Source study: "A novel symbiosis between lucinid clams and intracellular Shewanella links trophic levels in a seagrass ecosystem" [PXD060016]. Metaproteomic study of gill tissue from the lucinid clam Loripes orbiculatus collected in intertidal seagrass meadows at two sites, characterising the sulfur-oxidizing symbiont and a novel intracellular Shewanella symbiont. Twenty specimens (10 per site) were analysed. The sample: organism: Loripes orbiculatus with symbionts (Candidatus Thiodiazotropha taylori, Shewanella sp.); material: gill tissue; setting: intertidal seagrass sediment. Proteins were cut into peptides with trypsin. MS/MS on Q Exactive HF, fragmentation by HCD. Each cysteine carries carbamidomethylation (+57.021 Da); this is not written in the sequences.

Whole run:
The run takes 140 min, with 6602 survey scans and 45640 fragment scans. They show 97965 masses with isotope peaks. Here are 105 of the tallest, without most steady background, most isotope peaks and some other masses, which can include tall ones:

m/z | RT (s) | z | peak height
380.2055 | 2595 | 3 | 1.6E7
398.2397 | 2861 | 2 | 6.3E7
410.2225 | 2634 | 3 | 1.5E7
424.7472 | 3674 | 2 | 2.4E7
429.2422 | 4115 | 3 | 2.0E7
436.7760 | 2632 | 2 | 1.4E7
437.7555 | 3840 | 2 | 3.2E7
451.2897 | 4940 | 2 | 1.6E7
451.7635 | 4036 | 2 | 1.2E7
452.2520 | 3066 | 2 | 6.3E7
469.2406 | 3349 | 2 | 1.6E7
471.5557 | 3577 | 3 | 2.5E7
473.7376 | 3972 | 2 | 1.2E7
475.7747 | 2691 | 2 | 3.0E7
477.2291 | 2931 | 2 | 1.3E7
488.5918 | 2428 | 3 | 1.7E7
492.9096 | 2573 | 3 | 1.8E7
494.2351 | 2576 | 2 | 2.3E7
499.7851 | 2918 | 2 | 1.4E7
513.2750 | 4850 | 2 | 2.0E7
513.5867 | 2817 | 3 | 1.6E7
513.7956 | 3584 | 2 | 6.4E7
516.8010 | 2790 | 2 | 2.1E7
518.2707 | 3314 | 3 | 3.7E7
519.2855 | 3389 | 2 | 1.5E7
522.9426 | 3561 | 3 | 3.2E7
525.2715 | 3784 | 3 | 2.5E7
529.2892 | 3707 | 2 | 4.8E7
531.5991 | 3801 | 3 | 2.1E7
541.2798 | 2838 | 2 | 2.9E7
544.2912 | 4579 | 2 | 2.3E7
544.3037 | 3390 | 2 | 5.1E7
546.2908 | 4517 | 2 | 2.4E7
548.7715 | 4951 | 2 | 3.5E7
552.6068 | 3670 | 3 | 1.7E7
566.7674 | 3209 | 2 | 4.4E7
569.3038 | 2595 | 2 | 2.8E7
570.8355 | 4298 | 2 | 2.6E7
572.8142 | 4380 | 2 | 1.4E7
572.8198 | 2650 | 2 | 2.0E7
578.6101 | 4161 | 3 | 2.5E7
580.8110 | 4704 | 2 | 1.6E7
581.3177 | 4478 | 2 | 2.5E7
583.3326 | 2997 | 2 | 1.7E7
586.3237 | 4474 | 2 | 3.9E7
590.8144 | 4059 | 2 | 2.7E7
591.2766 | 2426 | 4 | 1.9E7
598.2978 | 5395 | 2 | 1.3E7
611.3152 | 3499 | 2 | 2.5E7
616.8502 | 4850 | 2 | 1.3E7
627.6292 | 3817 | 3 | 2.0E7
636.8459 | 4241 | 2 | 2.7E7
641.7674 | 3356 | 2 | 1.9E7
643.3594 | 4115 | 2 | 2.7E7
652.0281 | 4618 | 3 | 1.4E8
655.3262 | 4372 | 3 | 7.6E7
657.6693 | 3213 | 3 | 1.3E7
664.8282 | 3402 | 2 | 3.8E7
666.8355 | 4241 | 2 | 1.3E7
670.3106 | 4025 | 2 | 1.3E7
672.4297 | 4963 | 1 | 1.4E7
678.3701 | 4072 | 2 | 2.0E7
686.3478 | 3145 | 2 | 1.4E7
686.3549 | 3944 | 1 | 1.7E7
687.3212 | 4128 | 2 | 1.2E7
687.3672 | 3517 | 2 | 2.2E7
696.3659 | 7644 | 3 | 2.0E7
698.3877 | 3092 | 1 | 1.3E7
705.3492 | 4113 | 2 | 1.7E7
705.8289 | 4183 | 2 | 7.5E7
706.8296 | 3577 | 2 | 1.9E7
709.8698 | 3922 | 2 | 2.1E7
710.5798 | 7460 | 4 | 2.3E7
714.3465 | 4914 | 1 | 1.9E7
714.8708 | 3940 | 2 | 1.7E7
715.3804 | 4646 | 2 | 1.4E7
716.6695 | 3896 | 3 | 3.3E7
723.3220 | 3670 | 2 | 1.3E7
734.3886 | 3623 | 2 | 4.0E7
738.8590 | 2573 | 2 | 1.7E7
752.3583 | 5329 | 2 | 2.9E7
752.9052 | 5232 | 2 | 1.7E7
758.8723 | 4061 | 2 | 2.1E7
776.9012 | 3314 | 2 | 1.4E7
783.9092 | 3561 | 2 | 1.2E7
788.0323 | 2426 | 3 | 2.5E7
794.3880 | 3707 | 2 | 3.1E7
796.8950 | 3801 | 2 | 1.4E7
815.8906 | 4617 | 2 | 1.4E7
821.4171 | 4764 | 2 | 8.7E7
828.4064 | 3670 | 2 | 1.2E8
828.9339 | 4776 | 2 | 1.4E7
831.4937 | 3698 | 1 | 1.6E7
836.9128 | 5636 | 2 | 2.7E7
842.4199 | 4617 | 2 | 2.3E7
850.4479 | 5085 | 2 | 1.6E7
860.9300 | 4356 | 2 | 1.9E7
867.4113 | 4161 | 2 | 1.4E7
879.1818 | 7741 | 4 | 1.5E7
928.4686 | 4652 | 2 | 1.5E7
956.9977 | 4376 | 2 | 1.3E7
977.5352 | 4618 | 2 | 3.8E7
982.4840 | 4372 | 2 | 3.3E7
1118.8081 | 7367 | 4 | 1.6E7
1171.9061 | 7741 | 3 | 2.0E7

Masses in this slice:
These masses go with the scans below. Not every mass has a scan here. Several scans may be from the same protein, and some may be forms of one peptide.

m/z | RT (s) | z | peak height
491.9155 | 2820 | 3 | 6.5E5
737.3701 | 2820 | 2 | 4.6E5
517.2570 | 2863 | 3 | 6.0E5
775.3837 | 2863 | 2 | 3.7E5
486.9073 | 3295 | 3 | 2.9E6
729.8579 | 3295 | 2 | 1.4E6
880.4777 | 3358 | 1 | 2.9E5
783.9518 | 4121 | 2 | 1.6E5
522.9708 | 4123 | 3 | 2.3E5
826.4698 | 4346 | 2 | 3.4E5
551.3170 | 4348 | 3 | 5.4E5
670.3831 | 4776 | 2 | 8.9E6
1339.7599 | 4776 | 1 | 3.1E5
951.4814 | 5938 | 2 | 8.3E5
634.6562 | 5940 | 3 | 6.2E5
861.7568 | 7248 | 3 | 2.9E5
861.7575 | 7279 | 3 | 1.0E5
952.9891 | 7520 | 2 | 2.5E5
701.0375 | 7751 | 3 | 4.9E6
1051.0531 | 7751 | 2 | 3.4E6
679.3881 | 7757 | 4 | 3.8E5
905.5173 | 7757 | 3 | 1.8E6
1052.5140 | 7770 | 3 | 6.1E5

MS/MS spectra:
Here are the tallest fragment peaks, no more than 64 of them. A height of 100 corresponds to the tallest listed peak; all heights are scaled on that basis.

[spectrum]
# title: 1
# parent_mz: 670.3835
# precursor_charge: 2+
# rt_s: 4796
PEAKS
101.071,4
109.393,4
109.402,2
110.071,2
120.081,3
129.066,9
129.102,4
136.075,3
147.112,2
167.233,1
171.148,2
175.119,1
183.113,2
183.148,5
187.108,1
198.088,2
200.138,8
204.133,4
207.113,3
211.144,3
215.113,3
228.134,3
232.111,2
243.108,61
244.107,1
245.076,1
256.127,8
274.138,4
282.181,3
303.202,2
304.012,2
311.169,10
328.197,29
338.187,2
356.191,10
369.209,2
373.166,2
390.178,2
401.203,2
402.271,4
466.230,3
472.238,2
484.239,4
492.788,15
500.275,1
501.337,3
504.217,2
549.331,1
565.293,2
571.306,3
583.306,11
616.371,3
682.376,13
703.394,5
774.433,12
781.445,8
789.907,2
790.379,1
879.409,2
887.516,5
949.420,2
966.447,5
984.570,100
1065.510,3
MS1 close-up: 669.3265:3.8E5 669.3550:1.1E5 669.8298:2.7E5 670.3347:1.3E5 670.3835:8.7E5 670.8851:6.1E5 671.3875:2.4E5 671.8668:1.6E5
Peptide: GANIPIASDVVVGK
Reliability: 99%
Fragment matches:
* 101.071 = a2+
* 129.066 = b2+
* 129.102 = y1-H2O+
* 147.112 = y1+
* 183.148 = internal-IP-CO
* 187.108 = y2-NH3+
* 200.138 = internal-NI-CO
* 204.133 = y2+
* 211.144 = internal-IP
* 215.113 = a3+
* 228.134 = internal-NI
* 243.108 = b3+
* 282.181 = internal-PIA
* 303.202 = y3+
* 328.197 = a4+
* 356.191 = b4+
* 369.209 = internal-PIAS
* 401.203 = internal-SDVV
* 402.271 = y4+
* 484.239 = internal-PIASD
* 492.788 = y10++
* 501.337 = y5+
* 549.331 = y11++
* 583.306 = internal-PIASDV
* 703.394 = y7+
* 774.433 = y8+
* 887.516 = y9+
* 984.570 = y10+

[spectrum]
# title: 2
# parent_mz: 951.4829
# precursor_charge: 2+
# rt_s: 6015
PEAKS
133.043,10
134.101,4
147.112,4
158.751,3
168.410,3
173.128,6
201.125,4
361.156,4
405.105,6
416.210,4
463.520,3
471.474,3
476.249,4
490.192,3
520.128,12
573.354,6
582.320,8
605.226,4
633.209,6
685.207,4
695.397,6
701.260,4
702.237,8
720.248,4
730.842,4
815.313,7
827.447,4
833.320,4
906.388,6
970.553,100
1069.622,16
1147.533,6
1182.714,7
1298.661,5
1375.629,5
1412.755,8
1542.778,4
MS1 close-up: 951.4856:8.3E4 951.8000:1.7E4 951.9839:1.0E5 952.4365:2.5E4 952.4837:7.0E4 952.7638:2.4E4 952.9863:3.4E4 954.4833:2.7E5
Peptide: SLCEDDLVPTAQALIEK
Reliability: 99%
Fragment matches:
* 133.043 = imm C(cam)
* 147.112 = y1+
* 173.128 = a2+
* 201.125 = b2+
* 361.156 = b3+
* 405.105 = internal-CED
* 490.192 = b4+
* 573.354 = y5+
* 582.320 = internal-PTAQAL
* 605.226 = b5+
* 702.237 = b6-H2O+
* 720.248 = b6+
* 815.313 = b7-H2O+
* 833.320 = b7+
* 970.553 = y9+
* 1069.622 = y10+
* 1182.714 = y11+
* 1412.755 = y13+

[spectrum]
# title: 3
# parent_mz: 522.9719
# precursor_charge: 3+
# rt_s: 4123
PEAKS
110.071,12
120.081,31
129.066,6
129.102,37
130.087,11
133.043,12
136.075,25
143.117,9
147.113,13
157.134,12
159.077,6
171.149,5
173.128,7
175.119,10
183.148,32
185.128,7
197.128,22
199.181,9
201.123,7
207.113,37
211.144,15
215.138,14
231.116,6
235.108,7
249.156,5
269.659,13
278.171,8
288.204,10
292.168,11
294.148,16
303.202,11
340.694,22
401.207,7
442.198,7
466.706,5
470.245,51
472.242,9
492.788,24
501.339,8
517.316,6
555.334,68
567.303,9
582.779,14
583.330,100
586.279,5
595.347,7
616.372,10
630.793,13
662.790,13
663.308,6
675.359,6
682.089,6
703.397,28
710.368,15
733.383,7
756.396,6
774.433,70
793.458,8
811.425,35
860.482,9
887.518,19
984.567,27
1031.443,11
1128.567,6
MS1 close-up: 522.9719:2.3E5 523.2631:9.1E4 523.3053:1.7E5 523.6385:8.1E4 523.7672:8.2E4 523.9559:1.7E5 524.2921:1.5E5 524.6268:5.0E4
Compared with scan 1, the neutral mass is about 227.14 Da heavier. Shared peaks include that scan's y1+, y3+, y5+, y7+, y8+, y9+, y10+ and y10++. Moved by the same mass: scan 1's b3+ to 470.245 (b5+ here), b4+ to 583.330 (b6+ here).
Peptide: ARGANIPIASDVVVGK
Reliability: 99%
Fragment matches:
* 129.102 = y1-H2O+
* 130.087 = y1-NH3+
* 147.113 = y1+
* 292.168 = b6++
* 303.202 = y3+
* 340.694 = b7++
* 470.245 = b5+
* 492.788 = y10++
* 501.339 = y5+
* 555.334 = a6+
* 583.330 = b6+
* 703.397 = y7+
* 774.433 = y8+
* 793.458 = b8+
* 887.518 = y9+
* 984.567 = y10+

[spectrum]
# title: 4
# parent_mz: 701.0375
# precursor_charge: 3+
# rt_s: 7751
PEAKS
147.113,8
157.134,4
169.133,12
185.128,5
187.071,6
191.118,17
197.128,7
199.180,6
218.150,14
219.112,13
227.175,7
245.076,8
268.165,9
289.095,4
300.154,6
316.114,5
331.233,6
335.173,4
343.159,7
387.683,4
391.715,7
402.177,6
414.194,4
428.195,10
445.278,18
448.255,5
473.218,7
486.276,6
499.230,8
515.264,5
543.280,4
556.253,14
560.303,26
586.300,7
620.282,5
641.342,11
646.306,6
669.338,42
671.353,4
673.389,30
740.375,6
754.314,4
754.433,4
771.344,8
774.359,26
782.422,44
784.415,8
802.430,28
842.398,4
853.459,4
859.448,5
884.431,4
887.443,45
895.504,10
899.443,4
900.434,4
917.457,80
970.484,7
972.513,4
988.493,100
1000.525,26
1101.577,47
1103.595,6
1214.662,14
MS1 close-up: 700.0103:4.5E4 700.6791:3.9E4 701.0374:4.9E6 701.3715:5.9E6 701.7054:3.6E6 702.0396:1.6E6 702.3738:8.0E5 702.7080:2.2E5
Peptide: FAPVACAGLLLADELDNLAK
Reliability: 99%
Fragment matches:
* 147.113 = y1+
* 157.134 = internal-LA-CO
* 169.133 = internal-PV-CO
* 185.128 = internal-LA
* 187.071 = internal-AD
* 191.118 = a2+
* 197.128 = internal-PV
* 199.180 = internal-LL-CO
* 218.150 = y2+
* 219.112 = b2+
* 227.175 = internal-LL
* 245.076 = internal-DE
* 268.165 = internal-APV
* 289.095 = internal-CAG
* 300.154 = internal-LAD
* 316.114 = internal-ADE
* 331.233 = y3+
* 343.159 = internal-LDN
* 402.177 = internal-VACA
* 428.195 = internal-PVAC
* 445.278 = y4+
* 499.230 = internal-PVACA
* 543.280 = y5-NH3+
* 556.253 = internal-PVACAG
* 560.303 = y5+
* 646.306 = b6+
* 673.389 = y6+
* 774.359 = b8+
* 784.415 = y7-H2O+
* 802.430 = y7+
* 859.448 = a9+
* 887.443 = b9+
* 899.443 = y8-H2O+
* 900.434 = y8-NH3+
* 917.457 = y8+
* 970.484 = y9-H2O+
* 988.493 = y9+
* 1000.525 = b10+
* 1101.577 = y10+
* 1214.662 = y11+

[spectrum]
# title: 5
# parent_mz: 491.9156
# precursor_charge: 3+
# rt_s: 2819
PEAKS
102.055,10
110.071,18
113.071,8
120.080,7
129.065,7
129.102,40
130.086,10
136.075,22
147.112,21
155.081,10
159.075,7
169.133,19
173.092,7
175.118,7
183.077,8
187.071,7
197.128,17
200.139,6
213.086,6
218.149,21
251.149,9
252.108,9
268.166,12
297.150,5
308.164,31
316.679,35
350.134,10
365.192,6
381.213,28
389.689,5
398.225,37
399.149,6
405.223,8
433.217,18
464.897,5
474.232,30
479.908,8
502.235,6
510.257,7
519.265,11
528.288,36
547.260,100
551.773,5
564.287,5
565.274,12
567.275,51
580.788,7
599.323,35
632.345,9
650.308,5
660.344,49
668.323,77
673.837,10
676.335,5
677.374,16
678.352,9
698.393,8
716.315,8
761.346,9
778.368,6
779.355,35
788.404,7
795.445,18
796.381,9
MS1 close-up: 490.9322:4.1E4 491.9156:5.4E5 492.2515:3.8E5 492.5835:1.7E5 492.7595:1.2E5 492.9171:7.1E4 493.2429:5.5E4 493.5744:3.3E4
Peptide: EALHNIQTGEYAK
Reliability: 99%
Fragment matches:
* 102.055 = a1+
* 110.071 = imm H
* 129.102 = y1-H2O+
* 130.086 = y1-NH3+
* 136.075 = imm Y
* 147.112 = y1+
* 159.075 = internal-TG
* 173.092 = a2+
* 183.077 = b2-H2O+
* 187.071 = internal-GE
* 200.139 = y2-H2O+
* 218.149 = y2+
* 251.149 = internal-LH
* 252.108 = internal-HN
* 350.134 = internal-GEY
* 365.192 = internal-LHN
* 381.213 = y3+
* 389.689 = y7-H2O++
* 433.217 = b4-H2O+
* 474.232 = b9-NH3++
* 510.257 = y4+
* 547.260 = b10++
* 565.274 = b5+
* 567.275 = y5+
* 580.788 = y10++
* 650.308 = y6-H2O+
* 660.344 = b6-H2O+
* 668.323 = y6+
* 678.352 = b6+
* 778.368 = y7-H2O+
* 779.355 = y7-NH3+
* 788.404 = b7-H2O+
* 796.381 = y7+

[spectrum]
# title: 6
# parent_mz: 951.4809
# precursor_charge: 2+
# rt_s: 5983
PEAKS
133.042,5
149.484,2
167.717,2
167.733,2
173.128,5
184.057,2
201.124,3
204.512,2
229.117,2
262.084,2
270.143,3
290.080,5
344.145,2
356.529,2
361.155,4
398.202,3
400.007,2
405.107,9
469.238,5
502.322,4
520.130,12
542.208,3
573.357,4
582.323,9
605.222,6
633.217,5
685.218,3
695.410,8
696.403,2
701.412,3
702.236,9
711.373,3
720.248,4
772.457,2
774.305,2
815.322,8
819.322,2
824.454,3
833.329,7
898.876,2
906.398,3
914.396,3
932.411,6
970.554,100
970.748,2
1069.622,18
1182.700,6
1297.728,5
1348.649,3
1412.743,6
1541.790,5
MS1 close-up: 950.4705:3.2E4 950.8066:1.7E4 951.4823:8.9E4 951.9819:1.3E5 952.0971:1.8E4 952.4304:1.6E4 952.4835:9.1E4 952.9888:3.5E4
Same precursor as scan 2. Recurring here: scan 2's b5+, b6+, b7+, y5+, y9+, y10+, y11+ and y13+.
Peptide: SLCEDDLVPTAQALIEK
Reliability: 99%
Fragment matches:
* 133.042 = imm C(cam)
* 173.128 = a2+
* 201.124 = b2+
* 229.117 = internal-DL
* 262.084 = internal-CE-CO
* 270.143 = internal-PTA
* 290.080 = internal-CE
* 344.145 = internal-DDL
* 361.155 = b3+
* 398.202 = internal-PTAQ
* 405.107 = internal-CED
* 469.238 = internal-PTAQA
* 502.322 = y4+
* 520.130 = internal-CEDD
* 573.357 = y5+
* 582.323 = internal-PTAQAL
* 605.222 = b5+
* 701.412 = y6+
* 702.236 = b6-H2O+
* 720.248 = b6+
* 772.457 = y7+
* 815.322 = b7-H2O+
* 833.329 = b7+
* 914.396 = b8-H2O+
* 932.411 = b8+
* 970.554 = y9+
* 1069.622 = y10+
* 1182.700 = y11+
* 1297.728 = y12+
* 1412.743 = y13+
* 1541.790 = y14+

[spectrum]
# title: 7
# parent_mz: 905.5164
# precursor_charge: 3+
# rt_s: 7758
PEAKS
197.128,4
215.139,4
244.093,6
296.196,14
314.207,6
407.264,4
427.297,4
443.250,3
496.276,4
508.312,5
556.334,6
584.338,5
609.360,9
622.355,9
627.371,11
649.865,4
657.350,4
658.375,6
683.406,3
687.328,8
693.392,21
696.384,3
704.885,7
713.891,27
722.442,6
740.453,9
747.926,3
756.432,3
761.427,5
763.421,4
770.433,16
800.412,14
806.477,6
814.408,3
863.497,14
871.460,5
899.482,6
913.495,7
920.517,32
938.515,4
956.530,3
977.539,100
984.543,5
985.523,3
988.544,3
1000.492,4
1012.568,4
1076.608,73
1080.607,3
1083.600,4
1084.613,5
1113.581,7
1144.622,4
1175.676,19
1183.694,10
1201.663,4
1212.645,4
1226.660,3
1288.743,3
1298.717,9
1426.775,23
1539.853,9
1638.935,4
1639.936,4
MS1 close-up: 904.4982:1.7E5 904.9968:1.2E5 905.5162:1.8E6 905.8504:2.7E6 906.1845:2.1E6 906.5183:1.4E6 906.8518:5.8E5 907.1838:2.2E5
Peptide: LTVLEALSEKVDQLVVGGGIANTFLK
Reliability: 99%
Fragment matches:
* 197.128 = b2-H2O+
* 215.139 = b2+
* 244.093 = internal-DQ
* 296.196 = b3-H2O+
* 314.207 = b3+
* 407.264 = y3+
* 443.250 = internal-TVLE
* 508.312 = y4+
* 556.334 = b5+
* 609.360 = b6-H2O+
* 622.355 = y5+
* 627.371 = b6+
* 649.865 = b12++
* 693.392 = y6+
* 704.885 = b13-H2O++
* 713.891 = b13++
* 722.442 = b7-H2O+
* 740.453 = b7+
* 761.427 = b14-H2O++
* 770.433 = b14++
* 806.477 = y7+
* 863.497 = y8+
* 920.517 = y9+
* 938.515 = b9-H2O+
* 956.530 = b9+
* 977.539 = y10+
* 1076.608 = y11+
* 1084.613 = b10+
* 1144.622 = y22++
* 1175.676 = y12+
* 1183.694 = b11+
* 1298.717 = b12+
* 1426.775 = b13+
* 1539.853 = b14+
* 1638.935 = b15+
* 1639.936 = b15+ isotope

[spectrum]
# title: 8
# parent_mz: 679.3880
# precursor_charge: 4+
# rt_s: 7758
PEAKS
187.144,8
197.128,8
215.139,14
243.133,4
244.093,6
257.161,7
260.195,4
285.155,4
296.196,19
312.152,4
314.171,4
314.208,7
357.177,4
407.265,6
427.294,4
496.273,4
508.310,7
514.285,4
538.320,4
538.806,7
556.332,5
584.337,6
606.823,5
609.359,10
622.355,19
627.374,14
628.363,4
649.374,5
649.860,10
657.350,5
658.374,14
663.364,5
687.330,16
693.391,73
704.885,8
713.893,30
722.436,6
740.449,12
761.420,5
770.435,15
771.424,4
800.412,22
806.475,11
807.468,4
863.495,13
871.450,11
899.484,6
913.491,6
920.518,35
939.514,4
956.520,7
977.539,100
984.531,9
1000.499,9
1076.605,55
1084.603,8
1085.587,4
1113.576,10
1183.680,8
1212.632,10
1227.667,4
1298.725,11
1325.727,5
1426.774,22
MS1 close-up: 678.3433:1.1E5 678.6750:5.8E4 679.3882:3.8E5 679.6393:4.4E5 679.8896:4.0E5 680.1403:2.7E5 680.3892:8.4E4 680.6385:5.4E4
The same neutral mass as scan 7, at another charge and at about the same time. Recurring here: scan 7's y4+, y5+, y6+, y7+, y8+, y9+, y10+ and y11+.
Peptide: LTVLEALSEKVDQLVVGGGIANTFLK
Reliability: 99%
Fragment matches:
* 187.144 = a2+
* 197.128 = b2-H2O+
* 215.139 = b2+
* 243.133 = internal-LE
* 244.093 = internal-DQ
* 260.195 = y2+
* 285.155 = internal-GGGI
* 296.196 = b3-H2O+
* 314.171 = internal-LEA
* 314.208 = b3+
* 357.177 = internal-DQL
* 407.265 = y3+
* 427.294 = b4+
* 508.310 = y4+
* 538.320 = b5-H2O+
* 538.806 = y11++
* 556.332 = b5+
* 609.359 = b6-H2O+
* 622.355 = y5+
* 627.374 = b6+
* 649.860 = b12++
* 693.391 = y6+
* 704.885 = b13-H2O++
* 713.893 = b13++
* 722.436 = b7-H2O+
* 740.449 = b7+
* 761.420 = b14-H2O++
* 770.435 = b14++
* 806.475 = y7+
* 863.495 = y8+
* 920.518 = y9+
* 956.520 = b9+
* 977.539 = y10+
* 1076.605 = y11+
* 1183.680 = b11+
* 1298.725 = b12+
* 1426.774 = b13+

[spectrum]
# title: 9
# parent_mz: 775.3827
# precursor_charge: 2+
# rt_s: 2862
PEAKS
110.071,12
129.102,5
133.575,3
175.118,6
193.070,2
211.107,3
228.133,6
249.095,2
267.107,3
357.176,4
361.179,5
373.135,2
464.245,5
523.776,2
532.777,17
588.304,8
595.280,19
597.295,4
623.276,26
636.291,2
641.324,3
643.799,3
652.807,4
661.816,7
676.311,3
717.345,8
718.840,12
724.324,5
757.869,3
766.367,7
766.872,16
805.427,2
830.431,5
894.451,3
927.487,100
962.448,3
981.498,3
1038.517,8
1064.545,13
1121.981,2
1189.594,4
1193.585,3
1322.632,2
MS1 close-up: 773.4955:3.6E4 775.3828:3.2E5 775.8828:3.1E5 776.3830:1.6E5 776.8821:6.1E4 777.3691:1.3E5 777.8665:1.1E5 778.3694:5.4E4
Peptide: LNEEHPIEQVGER
Reliability: 99%
Fragment matches:
* 110.071 = imm H
* 175.118 = y1+
* 211.107 = b2-NH3+
* 228.133 = b2+
* 249.095 = internal-EH-H2O
* 267.107 = internal-EH
* 357.176 = b3+
* 361.179 = y3+
* 373.135 = internal-NEE
* 464.245 = y8++
* 523.776 = y9-H2O++
* 532.777 = y9++
* 588.304 = y5+
* 595.280 = a5+
* 597.295 = y10++
* 623.276 = b5+
* 652.807 = y11-H2O++
* 661.816 = y11++
* 717.345 = y6+
* 718.840 = y12++
* 766.367 = precursor-H2O++
* 766.872 = precursor-NH3++
* 830.431 = y7+
* 927.487 = y8+
* 962.448 = b8+
* 1064.545 = y9+
* 1189.594 = b10+
* 1193.585 = y10+
* 1322.632 = y11+

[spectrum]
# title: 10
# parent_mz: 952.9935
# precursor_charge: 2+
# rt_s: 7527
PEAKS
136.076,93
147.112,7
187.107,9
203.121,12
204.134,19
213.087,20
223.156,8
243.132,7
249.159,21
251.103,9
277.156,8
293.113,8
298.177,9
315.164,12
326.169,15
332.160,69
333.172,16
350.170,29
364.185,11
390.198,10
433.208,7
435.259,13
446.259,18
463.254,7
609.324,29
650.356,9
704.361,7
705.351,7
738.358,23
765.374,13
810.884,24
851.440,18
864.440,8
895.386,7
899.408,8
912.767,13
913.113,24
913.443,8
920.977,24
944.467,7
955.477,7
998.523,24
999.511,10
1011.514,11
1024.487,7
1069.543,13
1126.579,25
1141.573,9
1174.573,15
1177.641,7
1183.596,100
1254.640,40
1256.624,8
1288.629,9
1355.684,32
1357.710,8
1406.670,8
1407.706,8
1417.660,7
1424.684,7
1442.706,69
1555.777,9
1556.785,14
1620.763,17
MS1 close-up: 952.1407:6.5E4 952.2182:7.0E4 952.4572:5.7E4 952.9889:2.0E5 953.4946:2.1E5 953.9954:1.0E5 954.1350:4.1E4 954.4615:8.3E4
Peptide: VSYISTAGGAFLEYLEGK
Reliability: 90%
Fragment matches:
* 136.076 = imm Y
* 147.112 = y1+
* 187.107 = b2+
* 204.134 = y2+
* 243.132 = internal-LE
* 249.159 = internal-YI-CO
* 251.103 = internal-SY
* 277.156 = internal-YI
* 293.113 = internal-EY
* 315.164 = y3-H2O+
* 332.160 = b3-H2O+
* 333.172 = y3+
* 350.170 = b3+
* 364.185 = internal-SYI
* 390.198 = internal-FLE
* 435.259 = a4+
* 446.259 = y4+
* 463.254 = b4+
* 609.324 = y5+
* 704.361 = b7-H2O+
* 738.358 = y6+
* 851.440 = y7+
* 944.467 = precursor-NH3++
* 998.523 = y8+
* 1069.543 = y9+
* 1126.579 = y10+
* 1183.596 = y11+
* 1254.640 = y12+
* 1355.684 = y13+
* 1424.684 = y14-H2O+
* 1442.706 = y14+
* 1555.777 = y15+
* 1556.785 = y15+ isotope

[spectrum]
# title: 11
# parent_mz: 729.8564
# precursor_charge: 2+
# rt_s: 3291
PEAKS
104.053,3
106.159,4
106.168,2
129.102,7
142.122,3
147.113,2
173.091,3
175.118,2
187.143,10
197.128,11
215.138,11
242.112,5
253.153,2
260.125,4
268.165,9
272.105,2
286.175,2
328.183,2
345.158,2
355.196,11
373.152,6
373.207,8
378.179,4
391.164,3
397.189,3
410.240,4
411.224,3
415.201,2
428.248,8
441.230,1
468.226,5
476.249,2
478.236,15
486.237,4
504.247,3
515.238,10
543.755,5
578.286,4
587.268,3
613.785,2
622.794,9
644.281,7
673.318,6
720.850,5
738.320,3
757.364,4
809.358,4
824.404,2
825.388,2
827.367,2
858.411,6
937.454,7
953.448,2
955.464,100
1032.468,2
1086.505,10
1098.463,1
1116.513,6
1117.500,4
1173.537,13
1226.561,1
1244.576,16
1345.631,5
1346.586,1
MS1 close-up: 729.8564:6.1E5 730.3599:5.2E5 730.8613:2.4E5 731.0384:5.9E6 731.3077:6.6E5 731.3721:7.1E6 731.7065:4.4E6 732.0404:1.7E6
Peptide: ITASMPTIEHCAK
Reliability: 99%
Fragment matches:
* 104.053 = imm M
* 129.102 = y1-H2O+
* 147.113 = y1+
* 173.091 = internal-TA
* 187.143 = a2+
* 197.128 = b2-H2O+
* 215.138 = b2+
* 242.112 = internal-TAS-H2O
* 260.125 = internal-TAS
* 268.165 = b3-H2O+
* 286.175 = b3+
* 355.196 = b4-H2O+
* 373.207 = b4+
* 378.179 = y3+
* 391.164 = internal-TASM
* 441.230 = internal-PTIE
* 476.249 = a5+
* 478.236 = y8++
* 486.237 = b5-H2O+
* 504.247 = b5+
* 515.238 = y4+
* 543.755 = y9++
* 587.268 = y10++
* 613.785 = y11-H2O++
* 622.794 = y11++
* 644.281 = y5+
* 673.318 = y12++
* 720.850 = precursor-H2O++
* 738.320 = internal-PTIEHC
* 757.364 = y6+
* 858.411 = y7+
* 937.454 = y8-H2O+
* 955.464 = y8+
* 1086.505 = y9+
* 1173.537 = y10+
* 1226.561 = y11-H2O+
* 1244.576 = y11+
* 1345.631 = y12+

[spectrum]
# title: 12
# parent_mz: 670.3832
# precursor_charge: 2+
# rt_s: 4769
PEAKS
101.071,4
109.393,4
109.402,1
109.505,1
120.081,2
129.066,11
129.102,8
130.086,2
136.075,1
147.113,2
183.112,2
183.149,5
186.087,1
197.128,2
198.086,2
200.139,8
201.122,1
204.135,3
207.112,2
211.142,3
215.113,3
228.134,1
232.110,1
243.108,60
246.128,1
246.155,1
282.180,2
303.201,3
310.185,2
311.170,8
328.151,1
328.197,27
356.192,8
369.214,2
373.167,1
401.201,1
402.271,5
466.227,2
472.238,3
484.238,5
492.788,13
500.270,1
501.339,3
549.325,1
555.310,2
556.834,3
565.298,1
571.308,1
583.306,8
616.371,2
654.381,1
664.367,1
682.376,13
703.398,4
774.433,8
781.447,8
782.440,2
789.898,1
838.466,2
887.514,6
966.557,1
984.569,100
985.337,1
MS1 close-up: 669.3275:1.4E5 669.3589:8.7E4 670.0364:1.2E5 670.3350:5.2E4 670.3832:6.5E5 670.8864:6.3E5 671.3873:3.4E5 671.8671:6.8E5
Same precursor as scan 1 and at about the same time. Shared peaks include scan 1's y4+, y5+, y7+, y8+, y9+, y10+, y10++ and y11++.
Peptide: GANIPIASDVVVGK
Reliability: 99%
Fragment matches:
* 101.071 = a2+
* 129.066 = b2+
* 129.102 = y1-H2O+
* 130.086 = y1-NH3+
* 147.113 = y1+
* 183.149 = internal-IP-CO
* 186.087 = internal-AN
* 200.139 = internal-NI-CO
* 204.135 = y2+
* 211.142 = internal-IP
* 215.113 = a3+
* 228.134 = internal-NI
* 243.108 = b3+
* 282.180 = internal-PIA
* 303.201 = y3+
* 328.197 = a4+
* 356.192 = b4+
* 369.214 = internal-PIAS
* 401.201 = internal-SDVV
* 402.271 = y4+
* 484.238 = internal-PIASD
* 492.788 = y10++
* 501.339 = y5+
* 549.325 = y11++
* 583.306 = internal-PIASDV
* 616.371 = y6+
* 703.398 = y7+
* 774.433 = y8+
* 887.514 = y9+
* 966.557 = y10-H2O+
* 984.569 = y10+

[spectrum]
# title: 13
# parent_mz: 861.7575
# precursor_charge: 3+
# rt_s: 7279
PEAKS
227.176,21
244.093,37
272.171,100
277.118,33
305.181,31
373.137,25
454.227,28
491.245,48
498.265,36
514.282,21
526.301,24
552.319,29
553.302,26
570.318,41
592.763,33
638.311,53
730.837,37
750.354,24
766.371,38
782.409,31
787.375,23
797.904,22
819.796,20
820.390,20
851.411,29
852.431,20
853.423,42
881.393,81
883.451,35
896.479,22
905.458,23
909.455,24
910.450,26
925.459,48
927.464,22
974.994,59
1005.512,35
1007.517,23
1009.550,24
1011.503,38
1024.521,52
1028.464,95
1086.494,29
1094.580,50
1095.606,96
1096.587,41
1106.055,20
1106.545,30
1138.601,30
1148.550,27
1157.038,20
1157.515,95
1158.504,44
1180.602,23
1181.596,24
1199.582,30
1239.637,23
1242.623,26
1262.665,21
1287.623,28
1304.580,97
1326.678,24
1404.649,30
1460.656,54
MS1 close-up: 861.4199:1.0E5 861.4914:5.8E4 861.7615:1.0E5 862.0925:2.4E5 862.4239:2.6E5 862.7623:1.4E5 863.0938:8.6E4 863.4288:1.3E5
Peptide: QAGTIVWNGPVGVFEFDQFGEGTK
Reliability: 99%
Fragment matches:
* 244.093 = internal-DQ
* 277.118 = internal-FE
* 305.181 = y3+
* 454.227 = b5-NH3+
* 491.245 = y5+
* 552.319 = b6-H2O+
* 553.302 = b6-NH3+
* 570.318 = b6+
* 638.311 = y6+
* 730.837 = y13++
* 766.371 = y7+
* 820.390 = y15-NH3++
* 852.431 = b8-H2O+
* 853.423 = b8-NH3+
* 881.393 = y8+
* 909.455 = b9-H2O+
* 910.450 = b9-NH3+
* 927.464 = b9+
* 1024.521 = b10+
* 1028.464 = y9+
* 1106.545 = b11-NH3+
* 1157.515 = y10+
* 1180.602 = b12+
* 1181.596 = b12+ isotope
* 1262.665 = b13-NH3+
* 1304.580 = y11+
* 1460.656 = y13+

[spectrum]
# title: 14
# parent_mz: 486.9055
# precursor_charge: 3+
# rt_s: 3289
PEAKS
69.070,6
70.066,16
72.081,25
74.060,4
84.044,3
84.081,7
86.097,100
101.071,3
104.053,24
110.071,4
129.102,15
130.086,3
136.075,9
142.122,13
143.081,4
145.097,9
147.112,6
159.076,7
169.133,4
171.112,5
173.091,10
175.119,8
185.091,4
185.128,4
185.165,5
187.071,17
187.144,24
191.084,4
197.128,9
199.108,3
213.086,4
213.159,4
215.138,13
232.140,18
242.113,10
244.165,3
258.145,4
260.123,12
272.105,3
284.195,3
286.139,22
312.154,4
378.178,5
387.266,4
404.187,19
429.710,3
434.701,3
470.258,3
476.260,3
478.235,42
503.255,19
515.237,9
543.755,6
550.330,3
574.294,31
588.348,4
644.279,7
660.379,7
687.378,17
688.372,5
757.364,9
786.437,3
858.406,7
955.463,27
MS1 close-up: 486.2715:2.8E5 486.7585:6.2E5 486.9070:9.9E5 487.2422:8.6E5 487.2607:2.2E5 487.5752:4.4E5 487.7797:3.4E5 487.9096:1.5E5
The same neutral mass as scan 11, at another charge and at about the same time. The peaks in common include that scan's y3+, y4+, y5+, y6+, y7+, y8+, y8++ and y9++.
Peptide: ITASMPTIEHCAK
Reliability: 90%
Fragment matches:
* 70.066 = imm P
* 74.060 = y1++
* 84.044 = imm E-H2O
* 84.081 = imm K-NH3
* 86.097 = imm L/I
* 104.053 = imm M
* 110.071 = imm H
* 129.102 = y1-H2O+
* 130.086 = y1-NH3+
* 145.097 = internal-TA-CO
* 147.112 = y1+
* 159.076 = internal-AS
* 171.112 = internal-PT-CO
* 173.091 = internal-TA
* 187.144 = a2+
* 197.128 = b2-H2O+
* 199.108 = internal-PT
* 215.138 = b2+
* 242.113 = internal-TAS-H2O
* 260.123 = internal-TAS
* 378.178 = y3+
* 429.710 = y7++
* 478.235 = y8++
* 515.237 = y4+
* 543.755 = y9++
* 644.279 = y5+
* 757.364 = y6+
* 858.406 = y7+
* 955.463 = y8+

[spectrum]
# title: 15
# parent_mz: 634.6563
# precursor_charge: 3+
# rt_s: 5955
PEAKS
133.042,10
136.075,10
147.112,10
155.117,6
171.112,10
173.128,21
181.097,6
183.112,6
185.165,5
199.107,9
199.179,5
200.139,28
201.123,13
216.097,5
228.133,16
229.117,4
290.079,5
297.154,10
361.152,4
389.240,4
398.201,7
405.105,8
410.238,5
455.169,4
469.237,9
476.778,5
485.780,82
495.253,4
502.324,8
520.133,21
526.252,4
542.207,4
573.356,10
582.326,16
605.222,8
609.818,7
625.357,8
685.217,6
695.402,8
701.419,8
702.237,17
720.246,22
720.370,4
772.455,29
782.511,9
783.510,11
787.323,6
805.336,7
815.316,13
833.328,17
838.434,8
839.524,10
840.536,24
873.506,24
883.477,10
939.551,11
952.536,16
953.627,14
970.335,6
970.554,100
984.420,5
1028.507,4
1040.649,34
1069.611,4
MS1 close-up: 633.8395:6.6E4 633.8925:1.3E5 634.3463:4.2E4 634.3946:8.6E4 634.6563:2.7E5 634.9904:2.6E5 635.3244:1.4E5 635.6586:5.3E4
Same neutral mass as scan 6, at another charge and at about the same time. Shared peaks include that scan's b6+, b7+, y4+, y5+, y6+, y7+, y9+ and y10+.
Peptide: SLCEDDLVPTAQALIEK
Reliability: 99%
Fragment matches:
* 133.042 = imm C(cam)
* 147.112 = y1+
* 171.112 = internal-PT-CO
* 173.128 = a2+
* 181.097 = internal-PT-H2O
* 183.112 = b2-H2O+
* 199.107 = internal-PT
* 201.123 = b2+
* 229.117 = internal-DL
* 290.079 = internal-CE
* 361.152 = b3+
* 389.240 = y3+
* 398.201 = internal-PTAQ
* 405.105 = internal-CED
* 469.237 = internal-PTAQA
* 476.778 = y9-H2O++
* 485.780 = y9++
* 502.324 = y4+
* 520.133 = internal-CEDD
* 573.356 = y5+
* 582.326 = internal-PTAQAL
* 605.222 = b5+
* 701.419 = y6+
* 702.237 = b6-H2O+
* 720.246 = b6+
* 772.455 = y7+
* 805.336 = a7+
* 815.316 = b7-H2O+
* 833.328 = b7+
* 873.506 = y8+
* 952.536 = y9-H2O+
* 970.554 = y9+
* 1069.611 = y10+

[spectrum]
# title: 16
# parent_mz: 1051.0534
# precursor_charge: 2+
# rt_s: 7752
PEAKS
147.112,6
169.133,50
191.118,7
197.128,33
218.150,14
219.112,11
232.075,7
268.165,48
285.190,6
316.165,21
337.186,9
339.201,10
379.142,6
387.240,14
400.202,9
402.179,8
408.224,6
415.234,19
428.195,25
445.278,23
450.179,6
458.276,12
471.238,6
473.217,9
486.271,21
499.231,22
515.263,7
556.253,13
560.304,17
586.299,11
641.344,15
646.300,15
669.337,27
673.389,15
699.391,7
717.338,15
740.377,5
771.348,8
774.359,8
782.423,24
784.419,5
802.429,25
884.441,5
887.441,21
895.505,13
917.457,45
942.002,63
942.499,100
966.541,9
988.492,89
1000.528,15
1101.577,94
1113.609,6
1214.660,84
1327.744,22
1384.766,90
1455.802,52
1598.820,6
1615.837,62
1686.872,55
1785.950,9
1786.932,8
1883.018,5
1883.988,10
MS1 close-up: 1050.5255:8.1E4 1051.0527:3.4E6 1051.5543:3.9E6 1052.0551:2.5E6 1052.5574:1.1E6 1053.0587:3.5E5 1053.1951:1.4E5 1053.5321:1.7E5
The same neutral mass as scan 4, at another charge and at about the same time. The peaks in common include that scan's y4+, y5+, y6+, y7+, y8+, y9+, y10+ and y11+.
Peptide: FAPVACAGLLLADELDNLAK
Reliability: 99%
Fragment matches:
* 147.112 = y1+
* 169.133 = internal-PV-CO
* 191.118 = a2+
* 197.128 = internal-PV
* 218.150 = y2+
* 219.112 = b2+
* 232.075 = internal-AC
* 268.165 = internal-APV
* 316.165 = b3+
* 339.201 = internal-APVA
* 387.240 = a4+
* 402.179 = internal-VACA
* 415.234 = b4+
* 428.195 = internal-PVAC
* 445.278 = y4+
* 458.276 = a5+
* 486.271 = b5+
* 499.231 = internal-PVACA
* 556.253 = internal-PVACAG
* 560.304 = y5+
* 646.300 = b6+
* 673.389 = y6+
* 717.338 = b7+
* 774.359 = b8+
* 784.419 = y7-H2O+
* 802.429 = y7+
* 887.441 = b9+
* 917.457 = y8+
* 942.002 = y18++
* 942.499 = y18++ isotope
* 988.492 = y9+
* 1000.528 = b10+
* 1101.577 = y10+
* 1113.609 = b11+
* 1214.660 = y11+
* 1327.744 = y12+
* 1384.766 = y13+
* 1455.802 = y14+
* 1598.820 = y15-NH3+
* 1615.837 = y15+
* 1686.872 = y16+
* 1785.950 = y17+

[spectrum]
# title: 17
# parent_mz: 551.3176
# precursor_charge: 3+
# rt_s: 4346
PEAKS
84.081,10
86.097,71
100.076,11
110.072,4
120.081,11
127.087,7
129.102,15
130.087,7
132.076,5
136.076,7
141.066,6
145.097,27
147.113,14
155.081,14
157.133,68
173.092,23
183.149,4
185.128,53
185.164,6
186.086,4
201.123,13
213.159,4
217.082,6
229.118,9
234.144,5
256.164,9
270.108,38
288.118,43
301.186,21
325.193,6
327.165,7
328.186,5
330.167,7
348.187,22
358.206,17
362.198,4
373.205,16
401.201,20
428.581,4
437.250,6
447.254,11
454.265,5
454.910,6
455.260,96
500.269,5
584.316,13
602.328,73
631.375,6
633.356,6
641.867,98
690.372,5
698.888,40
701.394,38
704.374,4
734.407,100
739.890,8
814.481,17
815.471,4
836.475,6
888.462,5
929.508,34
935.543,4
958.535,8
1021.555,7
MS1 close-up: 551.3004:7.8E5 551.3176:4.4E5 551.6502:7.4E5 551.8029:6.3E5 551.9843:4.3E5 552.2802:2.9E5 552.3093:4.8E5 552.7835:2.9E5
Peptide: ALANPARPMVAIVGGSK
Reliability: 98%
Fragment matches:
* 84.081 = imm K-NH3
* 86.097 = imm L/I
* 129.102 = y1-H2O+
* 130.087 = y1-NH3+
* 147.113 = y1+
* 157.133 = a2+
* 185.128 = b2+
* 185.164 = internal-IV-CO
* 186.086 = internal-AN
* 213.159 = internal-IV
* 234.144 = y2+
* 256.164 = b3+
* 348.187 = y4+
* 447.254 = y5+
* 631.375 = y7+
* 633.356 = y13-NH3++
* 641.867 = y13++
* 690.372 = y14-NH3++
* 698.888 = y14++
* 734.407 = y15++
* 958.535 = y10+
* 1021.555 = b10+

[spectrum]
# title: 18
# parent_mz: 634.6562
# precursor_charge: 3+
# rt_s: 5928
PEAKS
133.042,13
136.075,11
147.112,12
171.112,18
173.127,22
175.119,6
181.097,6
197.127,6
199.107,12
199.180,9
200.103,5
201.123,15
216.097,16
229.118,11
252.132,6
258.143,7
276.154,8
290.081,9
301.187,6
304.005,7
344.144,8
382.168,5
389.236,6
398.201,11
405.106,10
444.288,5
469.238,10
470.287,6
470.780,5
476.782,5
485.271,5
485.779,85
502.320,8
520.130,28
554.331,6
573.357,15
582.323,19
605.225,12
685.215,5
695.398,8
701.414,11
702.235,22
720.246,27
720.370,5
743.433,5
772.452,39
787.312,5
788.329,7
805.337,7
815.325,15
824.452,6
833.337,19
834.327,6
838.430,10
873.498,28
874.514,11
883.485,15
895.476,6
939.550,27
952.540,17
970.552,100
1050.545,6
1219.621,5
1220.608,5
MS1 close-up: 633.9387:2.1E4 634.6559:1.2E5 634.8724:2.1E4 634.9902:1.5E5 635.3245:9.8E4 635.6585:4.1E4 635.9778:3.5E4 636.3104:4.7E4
Same precursor as scan 15 and at about the same time. Shared peaks include that scan's y3+, y4+, y5+, y6+, y7+, y8+, y9+ and y9++.
Peptide: SLCEDDLVPTAQALIEK
Reliability: 99%
Fragment matches:
* 133.042 = imm C(cam)
* 147.112 = y1+
* 171.112 = internal-PT-CO
* 173.127 = a2+
* 181.097 = internal-PT-H2O
* 197.127 = internal-VP
* 199.107 = internal-PT
* 200.103 = internal-AQ
* 201.123 = b2+
* 229.118 = internal-DL
* 258.143 = y2-H2O+
* 276.154 = y2+
* 290.081 = internal-CE
* 344.144 = internal-DDL
* 389.236 = y3+
* 398.201 = internal-PTAQ
* 405.106 = internal-CED
* 469.238 = internal-PTAQA
* 485.779 = y9++
* 502.320 = y4+
* 520.130 = internal-CEDD
* 573.357 = y5+
* 582.323 = internal-PTAQAL
* 605.225 = b5+
* 701.414 = y6+
* 702.235 = b6-H2O+
* 720.246 = b6+
* 772.452 = y7+
* 805.337 = a7+
* 815.325 = b7-H2O+
* 833.337 = b7+
* 873.498 = y8+
* 952.540 = y9-H2O+
* 970.552 = y9+

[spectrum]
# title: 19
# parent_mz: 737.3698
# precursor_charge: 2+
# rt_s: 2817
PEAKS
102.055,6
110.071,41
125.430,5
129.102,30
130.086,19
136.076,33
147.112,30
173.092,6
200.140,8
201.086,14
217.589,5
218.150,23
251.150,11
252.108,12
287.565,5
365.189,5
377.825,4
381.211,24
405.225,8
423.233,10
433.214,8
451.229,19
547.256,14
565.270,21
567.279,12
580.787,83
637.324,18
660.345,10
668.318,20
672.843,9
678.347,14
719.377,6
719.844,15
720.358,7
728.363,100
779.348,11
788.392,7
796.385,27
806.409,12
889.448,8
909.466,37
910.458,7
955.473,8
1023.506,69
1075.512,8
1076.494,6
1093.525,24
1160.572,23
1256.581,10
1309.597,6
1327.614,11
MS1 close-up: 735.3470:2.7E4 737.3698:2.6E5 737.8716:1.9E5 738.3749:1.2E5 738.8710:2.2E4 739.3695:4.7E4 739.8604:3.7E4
The same neutral mass as scan 5, in a different charge state and at about the same time. Shared peaks include scan 5's b6+, y1+, y2+, y3+, y5+, y6+, y7+ and y10++.
Peptide: EALHNIQTGEYAK
Reliability: 99%
Fragment matches:
* 102.055 = a1+
* 110.071 = imm H
* 129.102 = y1-H2O+
* 130.086 = y1-NH3+
* 136.076 = imm Y
* 147.112 = y1+
* 173.092 = a2+
* 200.140 = y2-H2O+
* 201.086 = b2+
* 218.150 = y2+
* 251.150 = internal-LH
* 252.108 = internal-HN
* 365.189 = internal-LHN
* 381.211 = y3+
* 423.233 = a4+
* 433.214 = b4-H2O+
* 451.229 = b4+
* 547.256 = b5-H2O+
* 565.270 = b5+
* 567.279 = y5+
* 580.787 = y10++
* 637.324 = y11++
* 660.345 = b6-H2O+
* 668.318 = y6+
* 672.843 = y12++
* 678.347 = b6+
* 728.363 = precursor-H2O++
* 779.348 = y7-NH3+
* 788.392 = b7-H2O+
* 796.385 = y7+
* 806.409 = b7+
* 889.448 = b8-H2O+
* 909.466 = y8+
* 1023.506 = y9+
* 1075.512 = b10-H2O+
* 1076.494 = b10-NH3+
* 1093.525 = b10+
* 1160.572 = y10+
* 1256.581 = b11+
* 1309.597 = b12-H2O+
* 1327.614 = b12+

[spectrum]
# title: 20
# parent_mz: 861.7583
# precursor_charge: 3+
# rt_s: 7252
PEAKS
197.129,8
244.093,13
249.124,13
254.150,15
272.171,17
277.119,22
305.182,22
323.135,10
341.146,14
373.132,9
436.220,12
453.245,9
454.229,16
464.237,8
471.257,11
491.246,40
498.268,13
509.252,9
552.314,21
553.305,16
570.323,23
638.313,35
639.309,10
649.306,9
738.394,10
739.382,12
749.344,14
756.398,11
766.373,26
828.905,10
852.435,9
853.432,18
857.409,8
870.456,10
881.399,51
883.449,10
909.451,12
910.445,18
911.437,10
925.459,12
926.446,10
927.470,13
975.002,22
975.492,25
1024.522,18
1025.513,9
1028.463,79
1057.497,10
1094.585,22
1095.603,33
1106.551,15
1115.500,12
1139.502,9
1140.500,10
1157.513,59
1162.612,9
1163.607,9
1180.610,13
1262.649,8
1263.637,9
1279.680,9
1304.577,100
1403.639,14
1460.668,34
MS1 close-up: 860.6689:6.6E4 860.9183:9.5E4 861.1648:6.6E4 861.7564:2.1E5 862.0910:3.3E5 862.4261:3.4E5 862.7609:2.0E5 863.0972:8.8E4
Same precursor as scan 13 and at about the same time. The peaks in common include that scan's y5+, y6+, y7+, y8+, y9+, y10+, y11+ and y13+.
Peptide: QAGTIVWNGPVGVFEFDQFGEGTK
Reliability: 99%
Fragment matches:
* 197.129 = internal-PV
* 244.093 = internal-DQ
* 249.124 = internal-FE-CO
* 254.150 = internal-GPV
* 277.119 = internal-FE
* 305.182 = y3+
* 341.146 = b4-NH3+
* 453.245 = b5-H2O+
* 454.229 = b5-NH3+
* 471.257 = b5+
* 491.246 = y5+
* 552.314 = b6-H2O+
* 570.323 = b6+
* 638.313 = y6+
* 738.394 = b7-H2O+
* 739.382 = b7-NH3+
* 749.344 = y7-NH3+
* 756.398 = b7+
* 766.373 = y7+
* 828.905 = y15++
* 852.435 = b8-H2O+
* 857.409 = y16++
* 870.456 = b8+
* 881.399 = y8+
* 909.451 = b9-H2O+
* 910.445 = b9-NH3+
* 927.470 = b9+
* 1024.522 = b10+
* 1028.463 = y9+
* 1106.551 = b11-NH3+
* 1139.502 = y10-H2O+
* 1140.500 = y10-H2O+ isotope
* 1157.513 = y10+
* 1162.612 = b12-H2O+
* 1163.607 = b12-H2O+ isotope
* 1180.610 = b12+
* 1262.649 = b13-NH3+
* 1279.680 = b13+
* 1304.577 = y11+
* 1403.639 = y12+
* 1460.668 = y13+

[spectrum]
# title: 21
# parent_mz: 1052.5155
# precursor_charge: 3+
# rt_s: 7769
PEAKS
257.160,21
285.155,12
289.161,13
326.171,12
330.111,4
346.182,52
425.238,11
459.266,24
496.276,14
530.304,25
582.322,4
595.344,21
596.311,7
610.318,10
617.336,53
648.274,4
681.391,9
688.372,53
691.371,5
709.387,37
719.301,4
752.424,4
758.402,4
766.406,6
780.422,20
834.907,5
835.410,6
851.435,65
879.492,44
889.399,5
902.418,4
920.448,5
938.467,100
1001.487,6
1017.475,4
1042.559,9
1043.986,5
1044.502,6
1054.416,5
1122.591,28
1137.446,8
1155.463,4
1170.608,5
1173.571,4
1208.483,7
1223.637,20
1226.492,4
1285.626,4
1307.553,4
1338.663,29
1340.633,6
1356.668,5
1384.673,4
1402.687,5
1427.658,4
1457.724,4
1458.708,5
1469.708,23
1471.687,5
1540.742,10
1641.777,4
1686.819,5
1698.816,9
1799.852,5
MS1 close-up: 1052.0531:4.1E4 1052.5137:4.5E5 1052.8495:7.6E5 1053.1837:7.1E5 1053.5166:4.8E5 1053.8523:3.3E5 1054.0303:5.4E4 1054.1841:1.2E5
Peptide: GGGIPDLVAVYQDATGTAMDTALSYASAIGGGR
Reliability: 99%
Fragment matches:
* 257.160 = a4+
* 285.155 = b4+
* 289.161 = y3+
* 326.171 = internal-IPD
* 346.182 = y4+
* 425.238 = internal-PDLV
* 459.266 = y5+
* 496.276 = internal-PDLVA
* 530.304 = y6+
* 582.322 = a7+
* 595.344 = internal-PDLVAV
* 610.318 = b7+
* 617.336 = y7+
* 681.391 = a8+
* 688.372 = y8+
* 691.371 = b8-H2O+
* 709.387 = b8+
* 752.424 = a9+
* 780.422 = b9+
* 851.435 = y9+
* 879.492 = b10+
* 920.448 = y10-H2O+
* 938.467 = y10+
* 1042.559 = b11+
* 1122.591 = y12+
* 1170.608 = b12+
* 1223.637 = y13+
* 1338.663 = y14+
* 1356.668 = b14+
* 1457.724 = b15+
* 1469.708 = y15+
* 1540.742 = y16+
* 1641.777 = y17+
* 1686.819 = b18+
* 1698.816 = y18+
* 1799.852 = y19+

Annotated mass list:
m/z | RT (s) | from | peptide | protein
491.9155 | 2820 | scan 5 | EALHNIQTGEYAK | ilvC
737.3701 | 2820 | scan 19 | EALHNIQTGEYAK | ilvC
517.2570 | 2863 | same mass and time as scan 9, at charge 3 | LNEEHPIEQVGER | ilvC
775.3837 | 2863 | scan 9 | LNEEHPIEQVGER | ilvC
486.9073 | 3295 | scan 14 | ITASMPTIEHCAK | pgk
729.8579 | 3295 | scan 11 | ITASMPTIEHCAK | pgk
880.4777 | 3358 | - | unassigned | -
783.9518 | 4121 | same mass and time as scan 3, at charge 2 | ARGANIPIASDVVVGK | pgk
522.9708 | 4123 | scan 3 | ARGANIPIASDVVVGK | pgk
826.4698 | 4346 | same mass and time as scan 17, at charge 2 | ALANPARPMVAIVGGSK | pgk
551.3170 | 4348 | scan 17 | ALANPARPMVAIVGGSK | pgk
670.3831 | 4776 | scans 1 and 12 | GANIPIASDVVVGK | pgk
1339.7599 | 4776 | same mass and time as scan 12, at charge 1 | GANIPIASDVVVGK | pgk
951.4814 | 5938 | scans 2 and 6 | SLCEDDLVPTAQALIEK | pgk
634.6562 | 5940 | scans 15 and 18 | SLCEDDLVPTAQALIEK | pgk
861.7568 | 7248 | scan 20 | QAGTIVWNGPVGVFEFDQFGEGTK | pgk
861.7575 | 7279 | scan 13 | QAGTIVWNGPVGVFEFDQFGEGTK | pgk
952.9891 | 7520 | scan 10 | VSYISTAGGAFLEYLEGK | pgk
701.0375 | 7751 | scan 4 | FAPVACAGLLLADELDNLAK | pgk
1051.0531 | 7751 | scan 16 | FAPVACAGLLLADELDNLAK | pgk
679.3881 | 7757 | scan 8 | LTVLEALSEKVDQLVVGGGIANTFLK | pgk
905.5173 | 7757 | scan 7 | LTVLEALSEKVDQLVVGGGIANTFLK | pgk
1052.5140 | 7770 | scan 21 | GGGIPDLVAVYQDATGTAMDTALSYASAIGGGR | ilvC

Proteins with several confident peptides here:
- Scans 1, 2, 3, 4, 6, 7, 8, 10, 11, 12, 13, 14, 15, 16, 17, 18 and 20: 9 peptides of Phosphoglycerate kinase (pgk, A0A9E4N6F8, Candidatus Thiodiazotropha). These scans cover residues 37-49, 158-194, 199-224, 233-249, 252-267, 306-329 and 362-379 of its 393 residues.
- Scans 5, 9, 19 and 21: 3 peptides of Ketol-acid reductoisomerase (NADP(+)) (ilvC, A0A9E4K9W0, Candidatus Thiodiazotropha). These scans cover residues 143-175, 276-288 and 307-319 of its 336 residues.